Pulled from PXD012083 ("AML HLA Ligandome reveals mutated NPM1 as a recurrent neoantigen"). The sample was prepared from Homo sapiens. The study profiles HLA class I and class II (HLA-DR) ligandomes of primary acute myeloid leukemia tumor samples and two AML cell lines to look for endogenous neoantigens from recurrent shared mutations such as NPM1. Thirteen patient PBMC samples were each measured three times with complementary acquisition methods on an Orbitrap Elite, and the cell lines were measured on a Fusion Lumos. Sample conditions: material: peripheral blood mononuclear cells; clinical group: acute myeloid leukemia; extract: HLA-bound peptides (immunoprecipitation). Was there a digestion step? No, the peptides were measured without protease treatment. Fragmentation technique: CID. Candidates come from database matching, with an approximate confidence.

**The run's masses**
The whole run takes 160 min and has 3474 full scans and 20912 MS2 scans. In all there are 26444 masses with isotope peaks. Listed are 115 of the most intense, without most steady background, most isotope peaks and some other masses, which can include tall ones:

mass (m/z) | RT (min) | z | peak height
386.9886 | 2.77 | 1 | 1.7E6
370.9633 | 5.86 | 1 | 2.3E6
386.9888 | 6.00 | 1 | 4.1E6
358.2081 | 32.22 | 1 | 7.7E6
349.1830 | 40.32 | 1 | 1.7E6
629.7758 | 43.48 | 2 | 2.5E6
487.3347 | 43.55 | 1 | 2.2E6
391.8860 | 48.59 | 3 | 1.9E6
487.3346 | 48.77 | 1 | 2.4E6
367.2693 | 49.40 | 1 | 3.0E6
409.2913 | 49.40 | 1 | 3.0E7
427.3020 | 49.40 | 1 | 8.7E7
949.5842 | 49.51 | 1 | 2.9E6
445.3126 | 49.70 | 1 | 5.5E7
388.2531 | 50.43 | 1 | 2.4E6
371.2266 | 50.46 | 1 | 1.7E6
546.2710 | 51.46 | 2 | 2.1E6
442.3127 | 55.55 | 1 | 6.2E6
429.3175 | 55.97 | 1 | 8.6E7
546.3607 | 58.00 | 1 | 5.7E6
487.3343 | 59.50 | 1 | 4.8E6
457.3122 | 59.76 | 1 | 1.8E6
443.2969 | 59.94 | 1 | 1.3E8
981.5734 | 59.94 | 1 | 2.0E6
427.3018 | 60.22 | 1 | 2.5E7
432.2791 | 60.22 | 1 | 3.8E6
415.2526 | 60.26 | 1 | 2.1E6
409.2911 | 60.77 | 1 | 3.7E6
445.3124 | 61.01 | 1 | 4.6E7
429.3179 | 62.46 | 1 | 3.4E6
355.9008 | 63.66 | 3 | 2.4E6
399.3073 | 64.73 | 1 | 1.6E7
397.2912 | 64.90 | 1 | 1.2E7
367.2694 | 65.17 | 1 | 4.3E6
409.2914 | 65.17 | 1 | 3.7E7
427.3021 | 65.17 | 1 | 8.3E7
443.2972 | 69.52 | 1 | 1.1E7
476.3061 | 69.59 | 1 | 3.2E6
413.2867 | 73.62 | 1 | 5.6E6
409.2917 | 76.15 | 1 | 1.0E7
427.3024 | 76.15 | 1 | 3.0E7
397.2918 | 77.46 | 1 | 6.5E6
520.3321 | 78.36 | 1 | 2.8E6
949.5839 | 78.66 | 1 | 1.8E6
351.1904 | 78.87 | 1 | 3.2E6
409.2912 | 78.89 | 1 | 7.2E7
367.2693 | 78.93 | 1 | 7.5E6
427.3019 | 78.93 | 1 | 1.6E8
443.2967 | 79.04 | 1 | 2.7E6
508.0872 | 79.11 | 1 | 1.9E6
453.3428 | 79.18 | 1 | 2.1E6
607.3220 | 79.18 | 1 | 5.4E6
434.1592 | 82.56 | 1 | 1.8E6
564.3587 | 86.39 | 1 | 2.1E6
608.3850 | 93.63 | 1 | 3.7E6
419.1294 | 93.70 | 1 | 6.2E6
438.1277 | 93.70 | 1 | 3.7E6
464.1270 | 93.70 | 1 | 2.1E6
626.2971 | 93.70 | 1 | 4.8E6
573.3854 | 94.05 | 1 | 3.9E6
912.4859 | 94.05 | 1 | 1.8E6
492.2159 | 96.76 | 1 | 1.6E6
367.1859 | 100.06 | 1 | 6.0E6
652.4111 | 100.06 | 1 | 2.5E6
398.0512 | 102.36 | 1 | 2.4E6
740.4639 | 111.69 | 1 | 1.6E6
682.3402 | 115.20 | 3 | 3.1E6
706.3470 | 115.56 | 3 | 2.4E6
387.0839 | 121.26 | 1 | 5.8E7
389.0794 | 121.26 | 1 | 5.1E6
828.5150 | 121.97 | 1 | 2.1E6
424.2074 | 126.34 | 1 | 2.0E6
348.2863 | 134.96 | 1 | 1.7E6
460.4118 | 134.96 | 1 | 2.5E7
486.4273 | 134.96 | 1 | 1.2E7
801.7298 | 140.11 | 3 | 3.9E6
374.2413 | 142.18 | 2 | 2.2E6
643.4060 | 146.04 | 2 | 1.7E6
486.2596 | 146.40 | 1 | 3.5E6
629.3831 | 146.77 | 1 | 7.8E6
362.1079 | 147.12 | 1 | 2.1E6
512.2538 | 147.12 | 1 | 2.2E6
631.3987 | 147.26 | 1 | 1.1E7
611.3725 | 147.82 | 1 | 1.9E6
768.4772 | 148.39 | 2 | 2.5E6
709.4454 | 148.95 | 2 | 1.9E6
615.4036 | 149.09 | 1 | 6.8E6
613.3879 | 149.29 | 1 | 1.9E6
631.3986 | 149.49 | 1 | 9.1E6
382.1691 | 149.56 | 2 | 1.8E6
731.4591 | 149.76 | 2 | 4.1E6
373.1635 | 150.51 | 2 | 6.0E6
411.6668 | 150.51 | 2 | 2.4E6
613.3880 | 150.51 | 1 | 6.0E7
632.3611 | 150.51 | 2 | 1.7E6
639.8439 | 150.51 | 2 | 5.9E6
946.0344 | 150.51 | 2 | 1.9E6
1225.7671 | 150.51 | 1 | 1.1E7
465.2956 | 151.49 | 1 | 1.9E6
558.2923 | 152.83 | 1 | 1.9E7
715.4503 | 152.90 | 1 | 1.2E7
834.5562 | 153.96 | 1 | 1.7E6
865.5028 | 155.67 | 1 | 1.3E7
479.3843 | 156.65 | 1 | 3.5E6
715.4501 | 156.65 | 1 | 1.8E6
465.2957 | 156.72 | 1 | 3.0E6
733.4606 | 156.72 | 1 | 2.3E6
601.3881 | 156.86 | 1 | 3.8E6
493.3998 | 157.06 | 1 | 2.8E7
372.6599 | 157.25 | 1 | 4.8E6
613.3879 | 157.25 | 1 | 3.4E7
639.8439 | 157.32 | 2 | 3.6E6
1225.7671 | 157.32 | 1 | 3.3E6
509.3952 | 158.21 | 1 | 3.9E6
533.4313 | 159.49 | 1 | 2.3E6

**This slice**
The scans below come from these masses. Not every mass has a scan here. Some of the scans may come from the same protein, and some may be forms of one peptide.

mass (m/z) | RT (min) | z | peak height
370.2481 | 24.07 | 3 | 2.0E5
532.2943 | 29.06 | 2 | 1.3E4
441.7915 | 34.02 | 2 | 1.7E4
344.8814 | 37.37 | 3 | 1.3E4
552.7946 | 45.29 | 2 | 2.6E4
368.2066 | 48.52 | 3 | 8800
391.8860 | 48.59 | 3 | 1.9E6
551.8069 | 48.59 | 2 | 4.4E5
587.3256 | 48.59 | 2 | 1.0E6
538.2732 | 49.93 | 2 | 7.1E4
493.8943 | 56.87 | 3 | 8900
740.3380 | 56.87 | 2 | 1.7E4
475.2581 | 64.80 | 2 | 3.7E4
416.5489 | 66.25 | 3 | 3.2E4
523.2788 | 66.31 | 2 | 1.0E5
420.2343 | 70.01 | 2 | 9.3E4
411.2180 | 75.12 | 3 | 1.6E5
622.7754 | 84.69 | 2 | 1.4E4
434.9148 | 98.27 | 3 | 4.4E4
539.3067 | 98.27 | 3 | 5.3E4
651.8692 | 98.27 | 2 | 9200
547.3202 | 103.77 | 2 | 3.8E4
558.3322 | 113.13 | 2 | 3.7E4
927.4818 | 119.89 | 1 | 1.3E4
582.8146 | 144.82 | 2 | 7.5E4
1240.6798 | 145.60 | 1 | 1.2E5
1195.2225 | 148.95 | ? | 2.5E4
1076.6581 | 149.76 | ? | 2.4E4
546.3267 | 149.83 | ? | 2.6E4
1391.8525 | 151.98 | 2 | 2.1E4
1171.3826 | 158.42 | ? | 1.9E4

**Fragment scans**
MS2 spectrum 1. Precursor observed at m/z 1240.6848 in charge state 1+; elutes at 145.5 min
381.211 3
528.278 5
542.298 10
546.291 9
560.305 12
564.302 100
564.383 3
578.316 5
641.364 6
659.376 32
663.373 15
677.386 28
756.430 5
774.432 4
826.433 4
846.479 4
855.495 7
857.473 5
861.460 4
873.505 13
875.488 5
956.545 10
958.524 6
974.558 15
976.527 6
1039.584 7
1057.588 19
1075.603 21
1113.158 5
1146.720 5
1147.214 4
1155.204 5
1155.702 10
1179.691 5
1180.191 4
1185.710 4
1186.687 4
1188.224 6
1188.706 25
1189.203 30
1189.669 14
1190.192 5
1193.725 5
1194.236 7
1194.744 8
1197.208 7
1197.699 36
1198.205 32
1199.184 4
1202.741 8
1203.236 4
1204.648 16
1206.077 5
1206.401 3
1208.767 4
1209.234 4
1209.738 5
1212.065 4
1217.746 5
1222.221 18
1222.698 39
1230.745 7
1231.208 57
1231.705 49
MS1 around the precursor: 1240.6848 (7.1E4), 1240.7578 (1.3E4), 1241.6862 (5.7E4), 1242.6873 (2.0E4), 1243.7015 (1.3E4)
Proposed peptides: {"TLVTYVPVTTF": "99%"}
Source protein: Large ribosomal subunit protein eL31 (RPL31, P62899)
Explained peaks:
y5-H2O	546.291
b5-H2O	560.305
y5	564.302
b5	578.316
b6-H2O	659.376
y6	663.373
b6	677.386
b7-H2O	756.430
b7	774.432
y7	826.433
b8-H2O	855.495
b8	873.505
b9-H2O	956.545
b9	974.558
b10-H2O	1057.588
b10	1075.603

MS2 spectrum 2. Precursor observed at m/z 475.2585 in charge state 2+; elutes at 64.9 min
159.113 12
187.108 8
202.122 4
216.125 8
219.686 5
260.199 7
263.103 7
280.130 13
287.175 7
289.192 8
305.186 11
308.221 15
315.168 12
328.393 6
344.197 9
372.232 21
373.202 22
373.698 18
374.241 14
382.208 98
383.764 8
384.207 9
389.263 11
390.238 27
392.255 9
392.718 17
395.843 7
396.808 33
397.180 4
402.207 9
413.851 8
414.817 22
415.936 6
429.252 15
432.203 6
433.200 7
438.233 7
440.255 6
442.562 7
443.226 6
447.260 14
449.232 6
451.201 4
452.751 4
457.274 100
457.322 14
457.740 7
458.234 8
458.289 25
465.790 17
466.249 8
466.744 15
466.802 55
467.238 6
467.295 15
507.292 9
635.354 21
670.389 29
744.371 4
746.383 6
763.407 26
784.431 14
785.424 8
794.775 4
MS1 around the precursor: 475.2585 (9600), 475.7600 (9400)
Proposed peptides: {"SVQQKVNF": "98%"}
Source protein: Torsin-1A-interacting protein 1 (TOR1AIP1, Q5JTV8)
Explained peaks:
a2	159.113
b2	187.108
y2-NH3	263.103
y2	280.130
a3	287.175
b3	315.168
y6-NH3^2+	373.698
y6^2+	382.208
b7-NH3^2+	384.207
b7^2+	392.718
b4	443.226
precursor-H2O^2+	466.249
precursor-NH3^2+	466.744
y4	507.292
y5	635.354
b6	670.389
y6-NH3	746.383
y6	763.407
b7	784.431

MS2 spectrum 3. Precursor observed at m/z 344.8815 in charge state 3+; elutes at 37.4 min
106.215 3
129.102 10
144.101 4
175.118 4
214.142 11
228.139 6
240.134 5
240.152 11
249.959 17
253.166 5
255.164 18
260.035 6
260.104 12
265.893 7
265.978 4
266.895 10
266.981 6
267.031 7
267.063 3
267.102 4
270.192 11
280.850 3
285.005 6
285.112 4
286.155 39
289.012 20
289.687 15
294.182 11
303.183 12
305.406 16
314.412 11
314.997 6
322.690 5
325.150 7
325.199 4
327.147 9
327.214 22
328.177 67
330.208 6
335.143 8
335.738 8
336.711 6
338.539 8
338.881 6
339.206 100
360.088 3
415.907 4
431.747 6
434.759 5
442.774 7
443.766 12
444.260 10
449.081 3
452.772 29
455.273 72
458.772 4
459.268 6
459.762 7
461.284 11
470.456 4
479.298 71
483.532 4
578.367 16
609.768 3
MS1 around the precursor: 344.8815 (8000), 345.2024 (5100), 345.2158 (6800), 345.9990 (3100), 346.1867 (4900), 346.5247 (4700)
Proposed peptides: {"RIGQVGKFK": "99%"}
Source protein: 40S small subunit processome assembly factor 1 (FSAF1, Q8NDD1)
Explained peaks:
y1-H2O	129.102
b4^2+	228.139
y4^2+	240.152
b2-NH3	253.166
b2	270.192
y5^2+	289.687
y2	294.182
b3	327.214
precursor-H2O^3+	338.881
precursor-NH3^3+	339.206
b8-H2O^2+	434.759
b8^2+	443.766
b4	455.273
y4-H2O	461.284
y4	479.298
y5	578.367

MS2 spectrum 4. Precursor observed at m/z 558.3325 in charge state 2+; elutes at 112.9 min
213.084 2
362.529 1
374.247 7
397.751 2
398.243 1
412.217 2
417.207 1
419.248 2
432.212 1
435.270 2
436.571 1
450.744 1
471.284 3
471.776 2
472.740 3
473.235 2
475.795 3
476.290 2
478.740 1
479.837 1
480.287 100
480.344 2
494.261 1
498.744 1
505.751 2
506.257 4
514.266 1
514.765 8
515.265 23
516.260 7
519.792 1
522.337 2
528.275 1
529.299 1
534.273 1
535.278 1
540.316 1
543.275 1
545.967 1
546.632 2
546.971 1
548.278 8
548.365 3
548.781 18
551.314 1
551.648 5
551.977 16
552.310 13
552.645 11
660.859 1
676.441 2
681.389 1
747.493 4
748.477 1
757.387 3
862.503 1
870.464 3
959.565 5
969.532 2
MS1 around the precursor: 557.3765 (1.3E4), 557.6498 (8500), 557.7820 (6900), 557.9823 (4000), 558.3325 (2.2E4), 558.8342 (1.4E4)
Proposed peptides: {"GVPDAKIRIF": "99%"}
Source protein: Large ribosomal subunit protein uL16 (RPL10, P27635) (or a close relative)
Explained peaks:
y6^2+	374.247
int(PDAK)	412.217
b8^2+	419.248
y3	435.270
y8-H2O^2+	471.284
y8-NH3^2+	471.776
b9^2+	475.795
y8^2+	480.287
y4	548.365
y5	676.441
b7	681.389
y6	747.493
y7	862.503
y8	959.565

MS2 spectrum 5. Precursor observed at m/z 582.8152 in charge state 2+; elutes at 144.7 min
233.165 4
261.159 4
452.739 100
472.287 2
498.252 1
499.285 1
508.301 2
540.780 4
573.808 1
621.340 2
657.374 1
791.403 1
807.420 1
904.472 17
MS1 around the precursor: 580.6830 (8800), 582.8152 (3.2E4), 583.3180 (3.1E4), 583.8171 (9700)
Proposed peptides: {"FLPWIRTTM": "99%"}
Source protein: Cathepsin G (CTSG, P08311)
Explained peaks:
a2	233.165
b2	261.159
y7^2+	452.739
int(IRTT)	472.287
b8-H2O^2+	499.285
precursor-H2O^2+	573.808
y5	621.340
b5	657.374
y6	807.420
y7	904.472

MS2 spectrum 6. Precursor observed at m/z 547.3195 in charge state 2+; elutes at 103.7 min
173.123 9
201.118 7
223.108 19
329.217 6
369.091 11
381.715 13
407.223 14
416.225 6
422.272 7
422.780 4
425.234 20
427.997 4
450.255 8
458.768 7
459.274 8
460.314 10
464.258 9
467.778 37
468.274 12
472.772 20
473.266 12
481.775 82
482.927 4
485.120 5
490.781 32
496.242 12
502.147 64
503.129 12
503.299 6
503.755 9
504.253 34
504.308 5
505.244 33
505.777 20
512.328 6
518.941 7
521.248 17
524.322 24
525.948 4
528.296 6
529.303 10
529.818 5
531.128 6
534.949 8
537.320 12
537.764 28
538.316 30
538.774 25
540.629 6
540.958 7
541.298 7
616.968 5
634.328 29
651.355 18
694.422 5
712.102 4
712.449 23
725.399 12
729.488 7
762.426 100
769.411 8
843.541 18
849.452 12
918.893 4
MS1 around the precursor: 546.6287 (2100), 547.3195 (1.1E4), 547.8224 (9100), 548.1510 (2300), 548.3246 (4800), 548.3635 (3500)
Proposed peptides: no confident match

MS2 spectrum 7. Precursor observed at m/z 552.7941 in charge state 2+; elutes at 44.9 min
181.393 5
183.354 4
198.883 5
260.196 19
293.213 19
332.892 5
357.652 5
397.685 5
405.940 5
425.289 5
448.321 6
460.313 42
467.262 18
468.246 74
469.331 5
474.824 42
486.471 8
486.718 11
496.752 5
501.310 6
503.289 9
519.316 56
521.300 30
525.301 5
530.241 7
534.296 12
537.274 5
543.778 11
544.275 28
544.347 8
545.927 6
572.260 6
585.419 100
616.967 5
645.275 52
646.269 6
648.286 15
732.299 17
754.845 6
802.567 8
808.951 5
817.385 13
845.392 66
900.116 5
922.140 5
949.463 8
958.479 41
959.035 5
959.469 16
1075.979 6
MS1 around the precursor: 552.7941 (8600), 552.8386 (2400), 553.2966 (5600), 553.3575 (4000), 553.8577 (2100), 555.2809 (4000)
Proposed peptides: {"RMQNDSILK": "98%"}
Source protein: Torsin-1A-interacting protein 1 (TOR1AIP1, Q5JTV8)
Explained peaks:
y2	260.196
b6-H2O^2+	357.652
y4	460.313
b4	530.241
precursor-NH3^2+	544.275
b5	645.275
b6	732.299
b7	845.392
b8	958.479

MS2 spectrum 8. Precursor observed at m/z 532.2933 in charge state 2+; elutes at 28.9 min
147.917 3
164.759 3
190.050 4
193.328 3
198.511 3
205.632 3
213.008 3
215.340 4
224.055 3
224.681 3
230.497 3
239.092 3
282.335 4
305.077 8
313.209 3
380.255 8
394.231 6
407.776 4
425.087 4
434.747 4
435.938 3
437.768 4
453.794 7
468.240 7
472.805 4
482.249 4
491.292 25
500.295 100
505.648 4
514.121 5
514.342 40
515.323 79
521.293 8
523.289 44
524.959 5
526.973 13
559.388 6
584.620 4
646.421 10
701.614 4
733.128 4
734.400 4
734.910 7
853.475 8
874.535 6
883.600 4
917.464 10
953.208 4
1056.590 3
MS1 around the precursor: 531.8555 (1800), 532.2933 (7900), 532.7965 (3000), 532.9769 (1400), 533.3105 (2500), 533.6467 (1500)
Proposed peptides: {"(ac)-M(ox)DLSGVKKK": "99%"}
Source protein: RNA-binding protein with serine-rich domain 1 (RNPS1, Q15287)
Explained peaks:
b1	190.050
b2	305.077
y7^2+	380.255
y8^2+	437.768
precursor-CH4SO^2+	500.295
precursor-H2O^2+	523.289
y5	559.388
y6	646.421
b8-CH4SO	853.475
y8	874.535
b8	917.464

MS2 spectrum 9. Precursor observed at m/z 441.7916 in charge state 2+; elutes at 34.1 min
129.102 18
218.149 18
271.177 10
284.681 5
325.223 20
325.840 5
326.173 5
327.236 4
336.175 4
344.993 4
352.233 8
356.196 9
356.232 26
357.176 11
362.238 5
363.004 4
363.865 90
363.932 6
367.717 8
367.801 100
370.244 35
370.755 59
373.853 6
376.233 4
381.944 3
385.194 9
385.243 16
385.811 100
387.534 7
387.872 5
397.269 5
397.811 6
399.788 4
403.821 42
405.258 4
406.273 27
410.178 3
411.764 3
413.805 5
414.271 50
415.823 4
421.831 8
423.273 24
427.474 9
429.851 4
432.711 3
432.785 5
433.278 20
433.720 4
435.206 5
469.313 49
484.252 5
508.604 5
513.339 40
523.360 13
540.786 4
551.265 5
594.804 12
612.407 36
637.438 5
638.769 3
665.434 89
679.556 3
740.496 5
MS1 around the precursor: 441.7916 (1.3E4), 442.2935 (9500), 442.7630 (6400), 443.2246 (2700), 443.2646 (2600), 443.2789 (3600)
Proposed peptides: {"AAKVVPVKA": "99%"}
Source protein: Nucleolin (NCL, P19338)
Explained peaks:
y2	218.149
b3	271.177
int(PVK)	325.223
int(KVV)	327.236
b4-H2O	352.233
y7-NH3^2+	362.238
b4	370.244
y7^2+	370.755
b8^2+	397.269
y8^2+	406.273
y4	414.271
precursor-H2O^2+	432.785
precursor-NH3^2+	433.278
b5	469.313
y5	513.339
y6	612.407
a7	637.438
b7	665.434
y7	740.496

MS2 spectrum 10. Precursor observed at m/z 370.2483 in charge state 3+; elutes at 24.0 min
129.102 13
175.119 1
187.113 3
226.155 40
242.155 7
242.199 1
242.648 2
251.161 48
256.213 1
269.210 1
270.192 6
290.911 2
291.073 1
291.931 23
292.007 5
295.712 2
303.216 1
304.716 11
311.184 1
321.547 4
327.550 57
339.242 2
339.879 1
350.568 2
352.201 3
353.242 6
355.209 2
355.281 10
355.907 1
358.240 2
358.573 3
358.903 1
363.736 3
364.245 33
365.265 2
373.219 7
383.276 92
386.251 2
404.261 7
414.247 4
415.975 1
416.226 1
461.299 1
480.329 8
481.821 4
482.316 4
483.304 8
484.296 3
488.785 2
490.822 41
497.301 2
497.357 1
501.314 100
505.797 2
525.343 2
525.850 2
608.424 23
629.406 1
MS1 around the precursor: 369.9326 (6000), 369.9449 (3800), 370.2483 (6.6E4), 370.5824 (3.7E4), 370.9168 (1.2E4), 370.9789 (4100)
Proposed peptides: {"RILPKPTRK": "99%"}
Source protein: Small ribosomal subunit protein eS7 (RPS7, P62081)
Explained peaks:
y1-H2O	129.102
int(PK)	226.155
y4-H2O^2+	242.155
a2	242.199
y4-NH3^2+	242.648
y4^2+	251.161
b2	270.192
b5-H2O^2+	295.712
y2	303.216
b5^2+	304.716
int(LPK)	339.242
b6^2+	353.242
int(PTR)	355.209
a3	355.281
y6^2+	363.736
precursor-H2O^3+	364.245
b3-H2O	365.265
b3	383.276
y3-H2O	386.251
y3	404.261
b4	480.329
b8^2+	481.821
y4-H2O	483.304
y4	501.314
b5	608.424
y5	629.406

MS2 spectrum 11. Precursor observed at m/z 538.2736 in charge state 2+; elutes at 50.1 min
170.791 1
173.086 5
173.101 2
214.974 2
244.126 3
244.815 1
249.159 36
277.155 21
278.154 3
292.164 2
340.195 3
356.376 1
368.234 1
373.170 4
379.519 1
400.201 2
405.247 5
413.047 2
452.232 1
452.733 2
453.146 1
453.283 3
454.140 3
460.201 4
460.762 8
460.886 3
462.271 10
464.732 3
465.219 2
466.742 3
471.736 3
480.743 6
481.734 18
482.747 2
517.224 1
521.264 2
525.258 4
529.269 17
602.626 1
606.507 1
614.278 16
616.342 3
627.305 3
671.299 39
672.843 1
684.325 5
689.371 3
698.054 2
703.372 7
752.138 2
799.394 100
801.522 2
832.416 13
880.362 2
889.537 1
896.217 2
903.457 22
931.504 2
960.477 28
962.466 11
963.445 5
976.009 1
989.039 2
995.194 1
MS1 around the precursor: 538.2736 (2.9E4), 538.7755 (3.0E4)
Proposed peptides: {"IYKGPGSEAGP": "99%"}
Source protein: Catechol O-methyltransferase (COMT, P21964)
Explained peaks:
y3	244.126
a2	249.159
b2	277.155
int(YK)	292.164
int(KGPG)	340.195
y4	373.170
y9^2+	400.201
b3	405.247
b9^2+	452.232
y5	460.201
b4	462.271
b10-H2O^2+	471.736
b10^2+	480.743
y10^2+	481.734
y6	517.224
precursor-H2O^2+	529.269
y7	614.278
b6	616.342
y8	671.299
b7	703.372
y9	799.394
b8	832.416
b9	903.457
b10	960.477
y10	962.466

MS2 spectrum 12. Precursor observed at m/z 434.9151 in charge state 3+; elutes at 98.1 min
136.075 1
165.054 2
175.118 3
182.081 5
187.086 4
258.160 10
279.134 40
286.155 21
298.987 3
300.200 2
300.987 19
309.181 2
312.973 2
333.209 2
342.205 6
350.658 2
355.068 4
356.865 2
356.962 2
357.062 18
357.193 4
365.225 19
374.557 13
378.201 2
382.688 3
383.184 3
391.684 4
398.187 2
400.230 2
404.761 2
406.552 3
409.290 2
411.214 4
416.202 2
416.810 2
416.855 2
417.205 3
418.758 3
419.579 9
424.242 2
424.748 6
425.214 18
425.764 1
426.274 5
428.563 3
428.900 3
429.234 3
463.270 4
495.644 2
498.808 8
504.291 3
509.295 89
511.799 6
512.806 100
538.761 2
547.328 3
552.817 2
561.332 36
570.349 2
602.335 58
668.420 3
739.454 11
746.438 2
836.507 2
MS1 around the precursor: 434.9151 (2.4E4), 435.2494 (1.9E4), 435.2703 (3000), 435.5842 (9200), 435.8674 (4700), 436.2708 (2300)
Proposed peptides: {"VWAKGIRNVPY": "99%"}
Source protein: Large ribosomal subunit protein eL31 (RPL31, P62899)
Explained peaks:
imm Y	136.075
y1	182.081
a2	258.160
y2	279.134
b2	286.155
b3	357.193
y3	378.201
b8^2+	463.270
b9-NH3^2+	504.291
y9^2+	509.295
b9^2+	512.806
b10-NH3^2+	552.817
b10^2+	561.332
y10^2+	602.335

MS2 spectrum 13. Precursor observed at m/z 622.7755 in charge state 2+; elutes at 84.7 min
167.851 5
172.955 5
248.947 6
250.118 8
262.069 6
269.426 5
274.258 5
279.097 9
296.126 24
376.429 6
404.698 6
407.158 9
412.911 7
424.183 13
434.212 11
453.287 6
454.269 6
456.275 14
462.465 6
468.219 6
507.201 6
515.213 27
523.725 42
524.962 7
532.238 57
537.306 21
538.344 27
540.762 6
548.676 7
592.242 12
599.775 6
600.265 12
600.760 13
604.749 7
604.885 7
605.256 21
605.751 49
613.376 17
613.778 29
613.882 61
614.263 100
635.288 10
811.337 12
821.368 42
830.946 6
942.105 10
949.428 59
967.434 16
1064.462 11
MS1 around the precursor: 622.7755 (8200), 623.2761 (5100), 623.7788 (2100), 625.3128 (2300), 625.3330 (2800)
Proposed peptides: {"NYRSNWQNY": "99%"}
Source protein: Thyroid hormone receptor-associated protein 3 (THRAP3, Q9Y2W1)
Explained peaks:
a2	250.118
y2-NH3	279.097
y2	296.126
y3-NH3	407.158
y3	424.183
b3	434.212
b8-NH3^2+	523.725
b8^2+	532.238
precursor-NH3^2+	614.263
b5	635.288
y6	811.337
b6	821.368
b7	949.428
y7	967.434

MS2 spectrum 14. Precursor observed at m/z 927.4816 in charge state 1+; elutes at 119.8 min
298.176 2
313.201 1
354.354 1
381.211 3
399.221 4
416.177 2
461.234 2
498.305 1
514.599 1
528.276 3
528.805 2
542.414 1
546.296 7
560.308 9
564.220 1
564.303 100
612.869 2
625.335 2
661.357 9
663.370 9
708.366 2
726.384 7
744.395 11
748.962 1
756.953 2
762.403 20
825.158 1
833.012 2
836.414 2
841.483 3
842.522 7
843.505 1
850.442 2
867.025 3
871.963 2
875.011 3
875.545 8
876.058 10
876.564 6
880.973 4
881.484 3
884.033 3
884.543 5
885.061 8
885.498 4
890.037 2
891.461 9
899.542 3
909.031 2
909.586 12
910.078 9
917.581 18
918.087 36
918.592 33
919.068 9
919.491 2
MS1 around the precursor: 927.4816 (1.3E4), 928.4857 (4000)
Relative to scan 1, the neutral mass is about 313.20 Da lighter. The peaks in common include scan 1's y5 and y6. Moved by the same mass: scan 1's b8 to 560.308 (b5 here), b9 to 661.357 (b6 here), b10 to 762.403 (b7 here).
Proposed peptides: {"TYVPVTTF": "98%"}
Source protein: Large ribosomal subunit protein eL31 (RPL31, P62899)
Explained peaks:
int(PVT)	298.176
int(PVTT)	399.221
y5-H2O	546.296
b5	560.308
y5	564.303
b6	661.357
y6	663.370
b7-H2O	744.395
b7	762.403

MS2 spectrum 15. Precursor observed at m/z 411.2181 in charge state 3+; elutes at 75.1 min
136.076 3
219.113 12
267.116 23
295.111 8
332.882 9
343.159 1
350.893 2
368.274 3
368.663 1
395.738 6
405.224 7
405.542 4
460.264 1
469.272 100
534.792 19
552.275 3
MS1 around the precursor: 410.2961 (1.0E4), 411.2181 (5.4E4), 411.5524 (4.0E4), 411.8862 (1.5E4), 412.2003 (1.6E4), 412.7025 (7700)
Proposed peptides: {"YMFSRPFRK": "99%"}
Source protein: Large ribosomal subunit protein eL21 (RPL21, P46778)
Explained peaks:
imm Y	136.076
a2	267.116
b2	295.111
b5^2+	343.159
y6^2+	395.738
precursor-NH3^3+	405.542
y7-H2O^2+	460.264
y7^2+	469.272
y8^2+	534.792

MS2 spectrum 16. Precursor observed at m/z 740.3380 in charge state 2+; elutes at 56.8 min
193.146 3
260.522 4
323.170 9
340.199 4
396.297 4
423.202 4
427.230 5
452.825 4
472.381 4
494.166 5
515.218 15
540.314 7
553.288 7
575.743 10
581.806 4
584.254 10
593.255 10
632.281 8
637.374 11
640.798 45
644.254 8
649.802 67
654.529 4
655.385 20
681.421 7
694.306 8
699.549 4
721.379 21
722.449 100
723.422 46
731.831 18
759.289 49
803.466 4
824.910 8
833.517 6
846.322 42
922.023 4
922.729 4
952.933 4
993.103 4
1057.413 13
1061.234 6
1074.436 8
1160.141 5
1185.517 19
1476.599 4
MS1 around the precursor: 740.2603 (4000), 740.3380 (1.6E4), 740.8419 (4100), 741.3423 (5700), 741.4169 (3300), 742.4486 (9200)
Proposed peptides: {"RNEDEDSPNKLY": "98%"}
Source protein: Large ribosomal subunit protein eL31 (RPL31, P62899)
Explained peaks:
int(PNK)	340.199
int(SPNK)	427.230
b4	515.218
b10-H2O^2+	584.254
b10^2+	593.255
b11-H2O^2+	640.798
b5	644.254
b11^2+	649.802
y6	721.379
precursor-NH3^2+	731.831
b6	759.289
b7	846.322
b9	1057.413
b10	1185.517

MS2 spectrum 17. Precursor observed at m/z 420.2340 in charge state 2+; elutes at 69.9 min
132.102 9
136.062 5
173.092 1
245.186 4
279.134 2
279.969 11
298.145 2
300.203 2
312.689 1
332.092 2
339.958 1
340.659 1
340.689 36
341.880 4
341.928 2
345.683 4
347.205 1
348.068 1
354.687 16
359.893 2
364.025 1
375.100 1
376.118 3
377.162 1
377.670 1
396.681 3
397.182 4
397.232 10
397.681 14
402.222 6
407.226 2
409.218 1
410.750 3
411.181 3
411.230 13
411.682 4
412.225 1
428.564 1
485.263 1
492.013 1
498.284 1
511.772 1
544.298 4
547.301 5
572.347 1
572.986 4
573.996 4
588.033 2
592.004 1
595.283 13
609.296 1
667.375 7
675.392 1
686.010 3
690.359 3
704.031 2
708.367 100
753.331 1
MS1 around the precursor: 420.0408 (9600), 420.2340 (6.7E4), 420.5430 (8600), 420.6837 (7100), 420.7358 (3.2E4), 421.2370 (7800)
Proposed peptides: {"TAVHDAIL": "90%"}
Source protein: Small ribosomal subunit protein eS7 (RPS7, P62081)
Explained peaks:
y1	132.102
b2	173.092
y2	245.186
b6^2+	298.145
b7-H2O^2+	345.683
b7^2+	354.687
b4	409.218
precursor-H2O^2+	411.230
b6	595.283
y6	667.375
b7-H2O	690.359
b7	708.367

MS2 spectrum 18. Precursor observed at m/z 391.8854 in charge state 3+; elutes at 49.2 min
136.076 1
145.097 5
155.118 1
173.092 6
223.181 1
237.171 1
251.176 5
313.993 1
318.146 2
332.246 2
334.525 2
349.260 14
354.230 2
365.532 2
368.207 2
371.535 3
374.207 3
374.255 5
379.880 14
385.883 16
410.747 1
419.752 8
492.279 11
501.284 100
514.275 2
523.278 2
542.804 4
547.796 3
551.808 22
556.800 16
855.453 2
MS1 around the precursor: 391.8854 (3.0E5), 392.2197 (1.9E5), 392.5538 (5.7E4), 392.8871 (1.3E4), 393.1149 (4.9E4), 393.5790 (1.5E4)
Proposed peptides: {"ATYMRIYKK": "99%"}
Source protein: Large ribosomal subunit protein eL21 (RPL21, P46778)
Explained peaks:
imm Y	136.076
a2	145.097
b2	173.092
b3-H2O	318.146
y7^3+	334.525
y5^2+	354.230
y8^3+	368.207
precursor-H2O^3+	385.883
y6^2+	419.752
y7^2+	501.284
b8^2+	514.275
y8-H2O^2+	542.804
y8^2+	551.808

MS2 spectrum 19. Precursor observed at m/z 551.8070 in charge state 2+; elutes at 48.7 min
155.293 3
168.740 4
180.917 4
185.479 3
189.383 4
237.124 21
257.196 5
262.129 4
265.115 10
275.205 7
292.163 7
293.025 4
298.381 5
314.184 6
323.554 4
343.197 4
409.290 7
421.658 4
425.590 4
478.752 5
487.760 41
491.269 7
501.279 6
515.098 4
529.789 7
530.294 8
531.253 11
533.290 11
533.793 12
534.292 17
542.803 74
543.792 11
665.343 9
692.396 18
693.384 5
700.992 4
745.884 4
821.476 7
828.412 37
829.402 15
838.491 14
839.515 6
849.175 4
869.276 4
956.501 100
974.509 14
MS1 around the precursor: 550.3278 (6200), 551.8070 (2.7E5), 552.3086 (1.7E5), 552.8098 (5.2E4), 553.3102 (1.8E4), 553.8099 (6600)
Proposed peptides: {"TYMRIYKK": "95%"}
Source protein: Large ribosomal subunit protein eL21 (RPL21, P46778)
Explained peaks:
a2	237.124
y2-H2O	257.196
b2	265.115
y2	275.205
int(YK)	292.163
b7^2+	478.752
y7^2+	501.279
precursor-H2O^2+	542.803
b5	665.343
y6-NH3	821.476
b6	828.412
y6	838.491
b7	956.501

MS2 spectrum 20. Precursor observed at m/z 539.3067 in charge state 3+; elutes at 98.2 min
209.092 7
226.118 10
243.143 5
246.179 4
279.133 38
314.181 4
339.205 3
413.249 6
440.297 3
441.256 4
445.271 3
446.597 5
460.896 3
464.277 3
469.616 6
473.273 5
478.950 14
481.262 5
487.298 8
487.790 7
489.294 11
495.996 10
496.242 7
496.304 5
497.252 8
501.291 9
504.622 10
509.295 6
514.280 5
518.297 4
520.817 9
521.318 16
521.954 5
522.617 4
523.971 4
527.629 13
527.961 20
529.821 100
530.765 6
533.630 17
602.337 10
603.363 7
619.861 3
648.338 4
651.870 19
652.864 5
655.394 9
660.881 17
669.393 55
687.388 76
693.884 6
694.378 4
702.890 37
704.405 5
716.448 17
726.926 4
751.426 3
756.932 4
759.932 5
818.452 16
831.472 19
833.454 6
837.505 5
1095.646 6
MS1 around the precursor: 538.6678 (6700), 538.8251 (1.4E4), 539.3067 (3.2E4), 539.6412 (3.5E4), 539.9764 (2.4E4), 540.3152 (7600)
Against scan 12, the neutral mass is about 313.17 Da heavier. Recurring here: that scan's y2, y9^2+ and y10^2+. Moved by the same mass, divided by the ion's charge: that scan's b8^2+ to 619.861 (b11^2+ here), b9^2+ to 669.393 (b12^2+ here).
Proposed peptides: {"NKAVWAKGIRNVPY": "99%"}
Source protein: Large ribosomal subunit protein eL31 (RPL31, P62899)
Explained peaks:
b2-NH3	226.118
b2	243.143
y2	279.133
b3	314.181
b4	413.249
int(GIRN)	441.256
y13^3+	501.291
y9^2+	509.295
precursor-NH3^3+	533.630
y10^2+	602.337
b11^2+	619.861
y5	648.338
y11^2+	651.870
b12-NH3^2+	660.881
b12^2+	669.393
y12^2+	687.388
y13^2+	751.426
y7	818.452

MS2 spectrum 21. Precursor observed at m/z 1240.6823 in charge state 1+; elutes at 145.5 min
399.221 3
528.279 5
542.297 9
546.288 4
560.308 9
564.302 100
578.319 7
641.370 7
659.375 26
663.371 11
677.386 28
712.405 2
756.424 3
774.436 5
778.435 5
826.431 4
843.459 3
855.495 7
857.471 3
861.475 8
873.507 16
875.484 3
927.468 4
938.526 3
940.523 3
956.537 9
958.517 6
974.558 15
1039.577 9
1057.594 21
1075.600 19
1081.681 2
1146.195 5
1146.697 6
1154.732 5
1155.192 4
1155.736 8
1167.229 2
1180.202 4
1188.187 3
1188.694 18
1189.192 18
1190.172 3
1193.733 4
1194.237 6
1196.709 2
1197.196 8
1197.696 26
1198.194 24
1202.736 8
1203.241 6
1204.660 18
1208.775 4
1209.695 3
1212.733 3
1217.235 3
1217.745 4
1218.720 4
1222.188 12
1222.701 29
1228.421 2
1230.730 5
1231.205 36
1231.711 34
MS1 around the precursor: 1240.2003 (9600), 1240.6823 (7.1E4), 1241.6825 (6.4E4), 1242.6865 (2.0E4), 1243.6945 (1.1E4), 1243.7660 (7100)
The same precursor as scan 1 and at about the same time. Shared peaks include scan 1's b6, b7, b8, b9, b10, y5, y6 and y7.
Proposed peptides: {"TLVTYVPVTTF": "99%"}
Source protein: Large ribosomal subunit protein eL31 (RPL31, P62899)
Explained peaks:
int(PVTT)	399.221
y5-H2O	546.288
b5-H2O	560.308
y5	564.302
b5	578.319
b6-H2O	659.375
y6	663.371
b6	677.386
b7-H2O	756.424
b7	774.436
y7	826.431
b8-H2O	855.495
b8	873.507
y8	927.468
b9-H2O	956.537
b9	974.558
b10-H2O	1057.594
b10	1075.600

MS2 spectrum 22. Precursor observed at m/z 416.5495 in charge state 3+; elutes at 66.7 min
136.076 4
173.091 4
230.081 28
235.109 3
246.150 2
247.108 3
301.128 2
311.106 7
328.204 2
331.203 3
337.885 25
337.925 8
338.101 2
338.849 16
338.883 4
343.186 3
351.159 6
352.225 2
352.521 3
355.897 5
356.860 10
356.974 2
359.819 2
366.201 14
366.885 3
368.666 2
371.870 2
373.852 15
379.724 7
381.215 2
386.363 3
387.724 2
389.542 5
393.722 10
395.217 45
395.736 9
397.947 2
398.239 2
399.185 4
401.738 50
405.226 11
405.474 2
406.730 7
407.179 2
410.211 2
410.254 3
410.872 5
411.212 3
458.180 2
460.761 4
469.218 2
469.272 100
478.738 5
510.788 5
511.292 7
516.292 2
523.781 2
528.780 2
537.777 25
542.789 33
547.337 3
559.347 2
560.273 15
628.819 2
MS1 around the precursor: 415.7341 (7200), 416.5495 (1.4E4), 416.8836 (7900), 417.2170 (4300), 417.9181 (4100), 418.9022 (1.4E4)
Against scan 15, this peptide measures about 15.99 Da heavier. The peaks in common include that scan's y6^2+ and y7^2+. Shifted by that mass, divided by the ion's charge: scan 15's b2 to 311.106, b5^2+ to 351.159, y8^2+ to 542.789.
Proposed peptides: {"YM(ox)FSRPFRK": "99%"}
Source protein: Large ribosomal subunit protein eL21 (RPL21, P46778)
Explained peaks:
imm Y	136.076
b2-CH4SO	247.108
b2	311.106
b5^2+	351.159
y5^2+	352.225
precursor-CH4SO^3+	395.217
y6^2+	395.736
precursor-NH3^3+	410.872
b3	458.180
y7-NH3^2+	460.761
y7^2+	469.272
y8-CH4SO^2+	510.788
y8^2+	542.789
y4	547.337

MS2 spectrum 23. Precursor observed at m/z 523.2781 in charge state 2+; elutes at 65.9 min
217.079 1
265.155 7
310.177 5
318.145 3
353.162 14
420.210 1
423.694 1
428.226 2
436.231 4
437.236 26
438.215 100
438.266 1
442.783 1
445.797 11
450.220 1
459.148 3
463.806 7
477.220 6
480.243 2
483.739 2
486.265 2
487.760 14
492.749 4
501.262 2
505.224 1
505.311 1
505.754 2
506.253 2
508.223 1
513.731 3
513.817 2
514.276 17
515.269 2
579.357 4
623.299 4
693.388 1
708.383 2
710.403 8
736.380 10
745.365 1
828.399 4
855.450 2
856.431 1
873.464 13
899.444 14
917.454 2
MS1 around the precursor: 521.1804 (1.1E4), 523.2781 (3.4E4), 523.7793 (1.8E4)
Relative to scan 18, this peptide measures about 128.09 Da lighter. Shifted by that mass, divided by the ion's charge: scan 18's b8^2+ to 450.220 (b7^2+ here), y7^2+ to 437.236 (y6^2+ here), y8^2+ to 487.760 (y7^2+ here).
Proposed peptides: {"ATYMRIYK": "99%"}
Source protein: Large ribosomal subunit protein eL21 (RPL21, P46778)
Explained peaks:
y2	310.177
b3-H2O	318.145
y6^2+	437.236
b7^2+	450.220
y7^2+	487.760
precursor-H2O^2+	514.276
y4	579.357
b5	623.299
a6	708.383
y5	710.403
b6	736.380
y6-NH3	856.431
y6	873.464
b7	899.444

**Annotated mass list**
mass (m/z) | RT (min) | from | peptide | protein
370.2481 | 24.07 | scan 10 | RILPKPTRK | RPS7
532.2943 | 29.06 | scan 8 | (ac)-M(ox)DLSGVKKK | RNPS1
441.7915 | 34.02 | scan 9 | AAKVVPVKA | NCL
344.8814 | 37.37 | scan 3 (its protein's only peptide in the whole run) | RIGQVGKFK | FSAF1 (rests on one peptide)
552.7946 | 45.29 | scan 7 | RMQNDSILK | TOR1AIP1
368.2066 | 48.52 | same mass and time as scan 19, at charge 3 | TYMRIYKK | RPL21
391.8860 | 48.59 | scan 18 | ATYMRIYKK | RPL21
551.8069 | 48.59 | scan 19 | TYMRIYKK | RPL21
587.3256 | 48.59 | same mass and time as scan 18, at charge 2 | ATYMRIYKK | RPL21
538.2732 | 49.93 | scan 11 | IYKGPGSEAGP | COMT
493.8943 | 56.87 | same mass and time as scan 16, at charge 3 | RNEDEDSPNKLY | RPL31
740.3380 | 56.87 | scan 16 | RNEDEDSPNKLY | RPL31
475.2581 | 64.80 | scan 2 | SVQQKVNF | TOR1AIP1
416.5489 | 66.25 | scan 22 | YM(ox)FSRPFRK | RPL21
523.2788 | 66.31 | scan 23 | ATYMRIYK | RPL21
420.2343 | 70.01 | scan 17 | TAVHDAIL | RPS7
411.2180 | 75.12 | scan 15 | YMFSRPFRK | RPL21
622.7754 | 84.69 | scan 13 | NYRSNWQNY | THRAP3
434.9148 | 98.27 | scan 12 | VWAKGIRNVPY | RPL31
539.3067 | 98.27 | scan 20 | NKAVWAKGIRNVPY | RPL31
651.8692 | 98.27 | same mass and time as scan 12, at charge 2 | VWAKGIRNVPY | RPL31
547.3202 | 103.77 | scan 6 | unknown | -
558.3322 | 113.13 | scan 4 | GVPDAKIRIF | RPL10 (or a close relative)
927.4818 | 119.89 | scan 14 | TYVPVTTF | RPL31
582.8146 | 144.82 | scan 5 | FLPWIRTTM | CTSG
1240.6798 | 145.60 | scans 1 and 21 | TLVTYVPVTTF | RPL31
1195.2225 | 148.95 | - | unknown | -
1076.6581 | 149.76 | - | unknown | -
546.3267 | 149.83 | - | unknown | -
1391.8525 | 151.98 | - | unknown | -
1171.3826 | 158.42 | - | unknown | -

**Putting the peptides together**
- Scans 1, 12, 14, 16, 20 and 21: 5 peptides of Large ribosomal subunit protein eL31 (RPL31, P62899). These scans cover residues 69-82 and 92-114 of its 125 residues.
- Scans 2 and 7: 2 peptides of Torsin-1A-interacting protein 1 (TOR1AIP1, Q5JTV8). These scans cover residues 207-214 and 300-308 of its 583 residues.
- Scans 10 and 17: 2 peptides of Small ribosomal subunit protein eS7 (RPS7, P62081). These scans cover residues 99-107 and 123-130 of its 194 residues.
- Scans 15, 18, 19, 22 and 23: 4 peptides of Large ribosomal subunit protein eL21 (RPL21, P46778). These scans cover residues 13-21 and 28-36 of its 160 residues.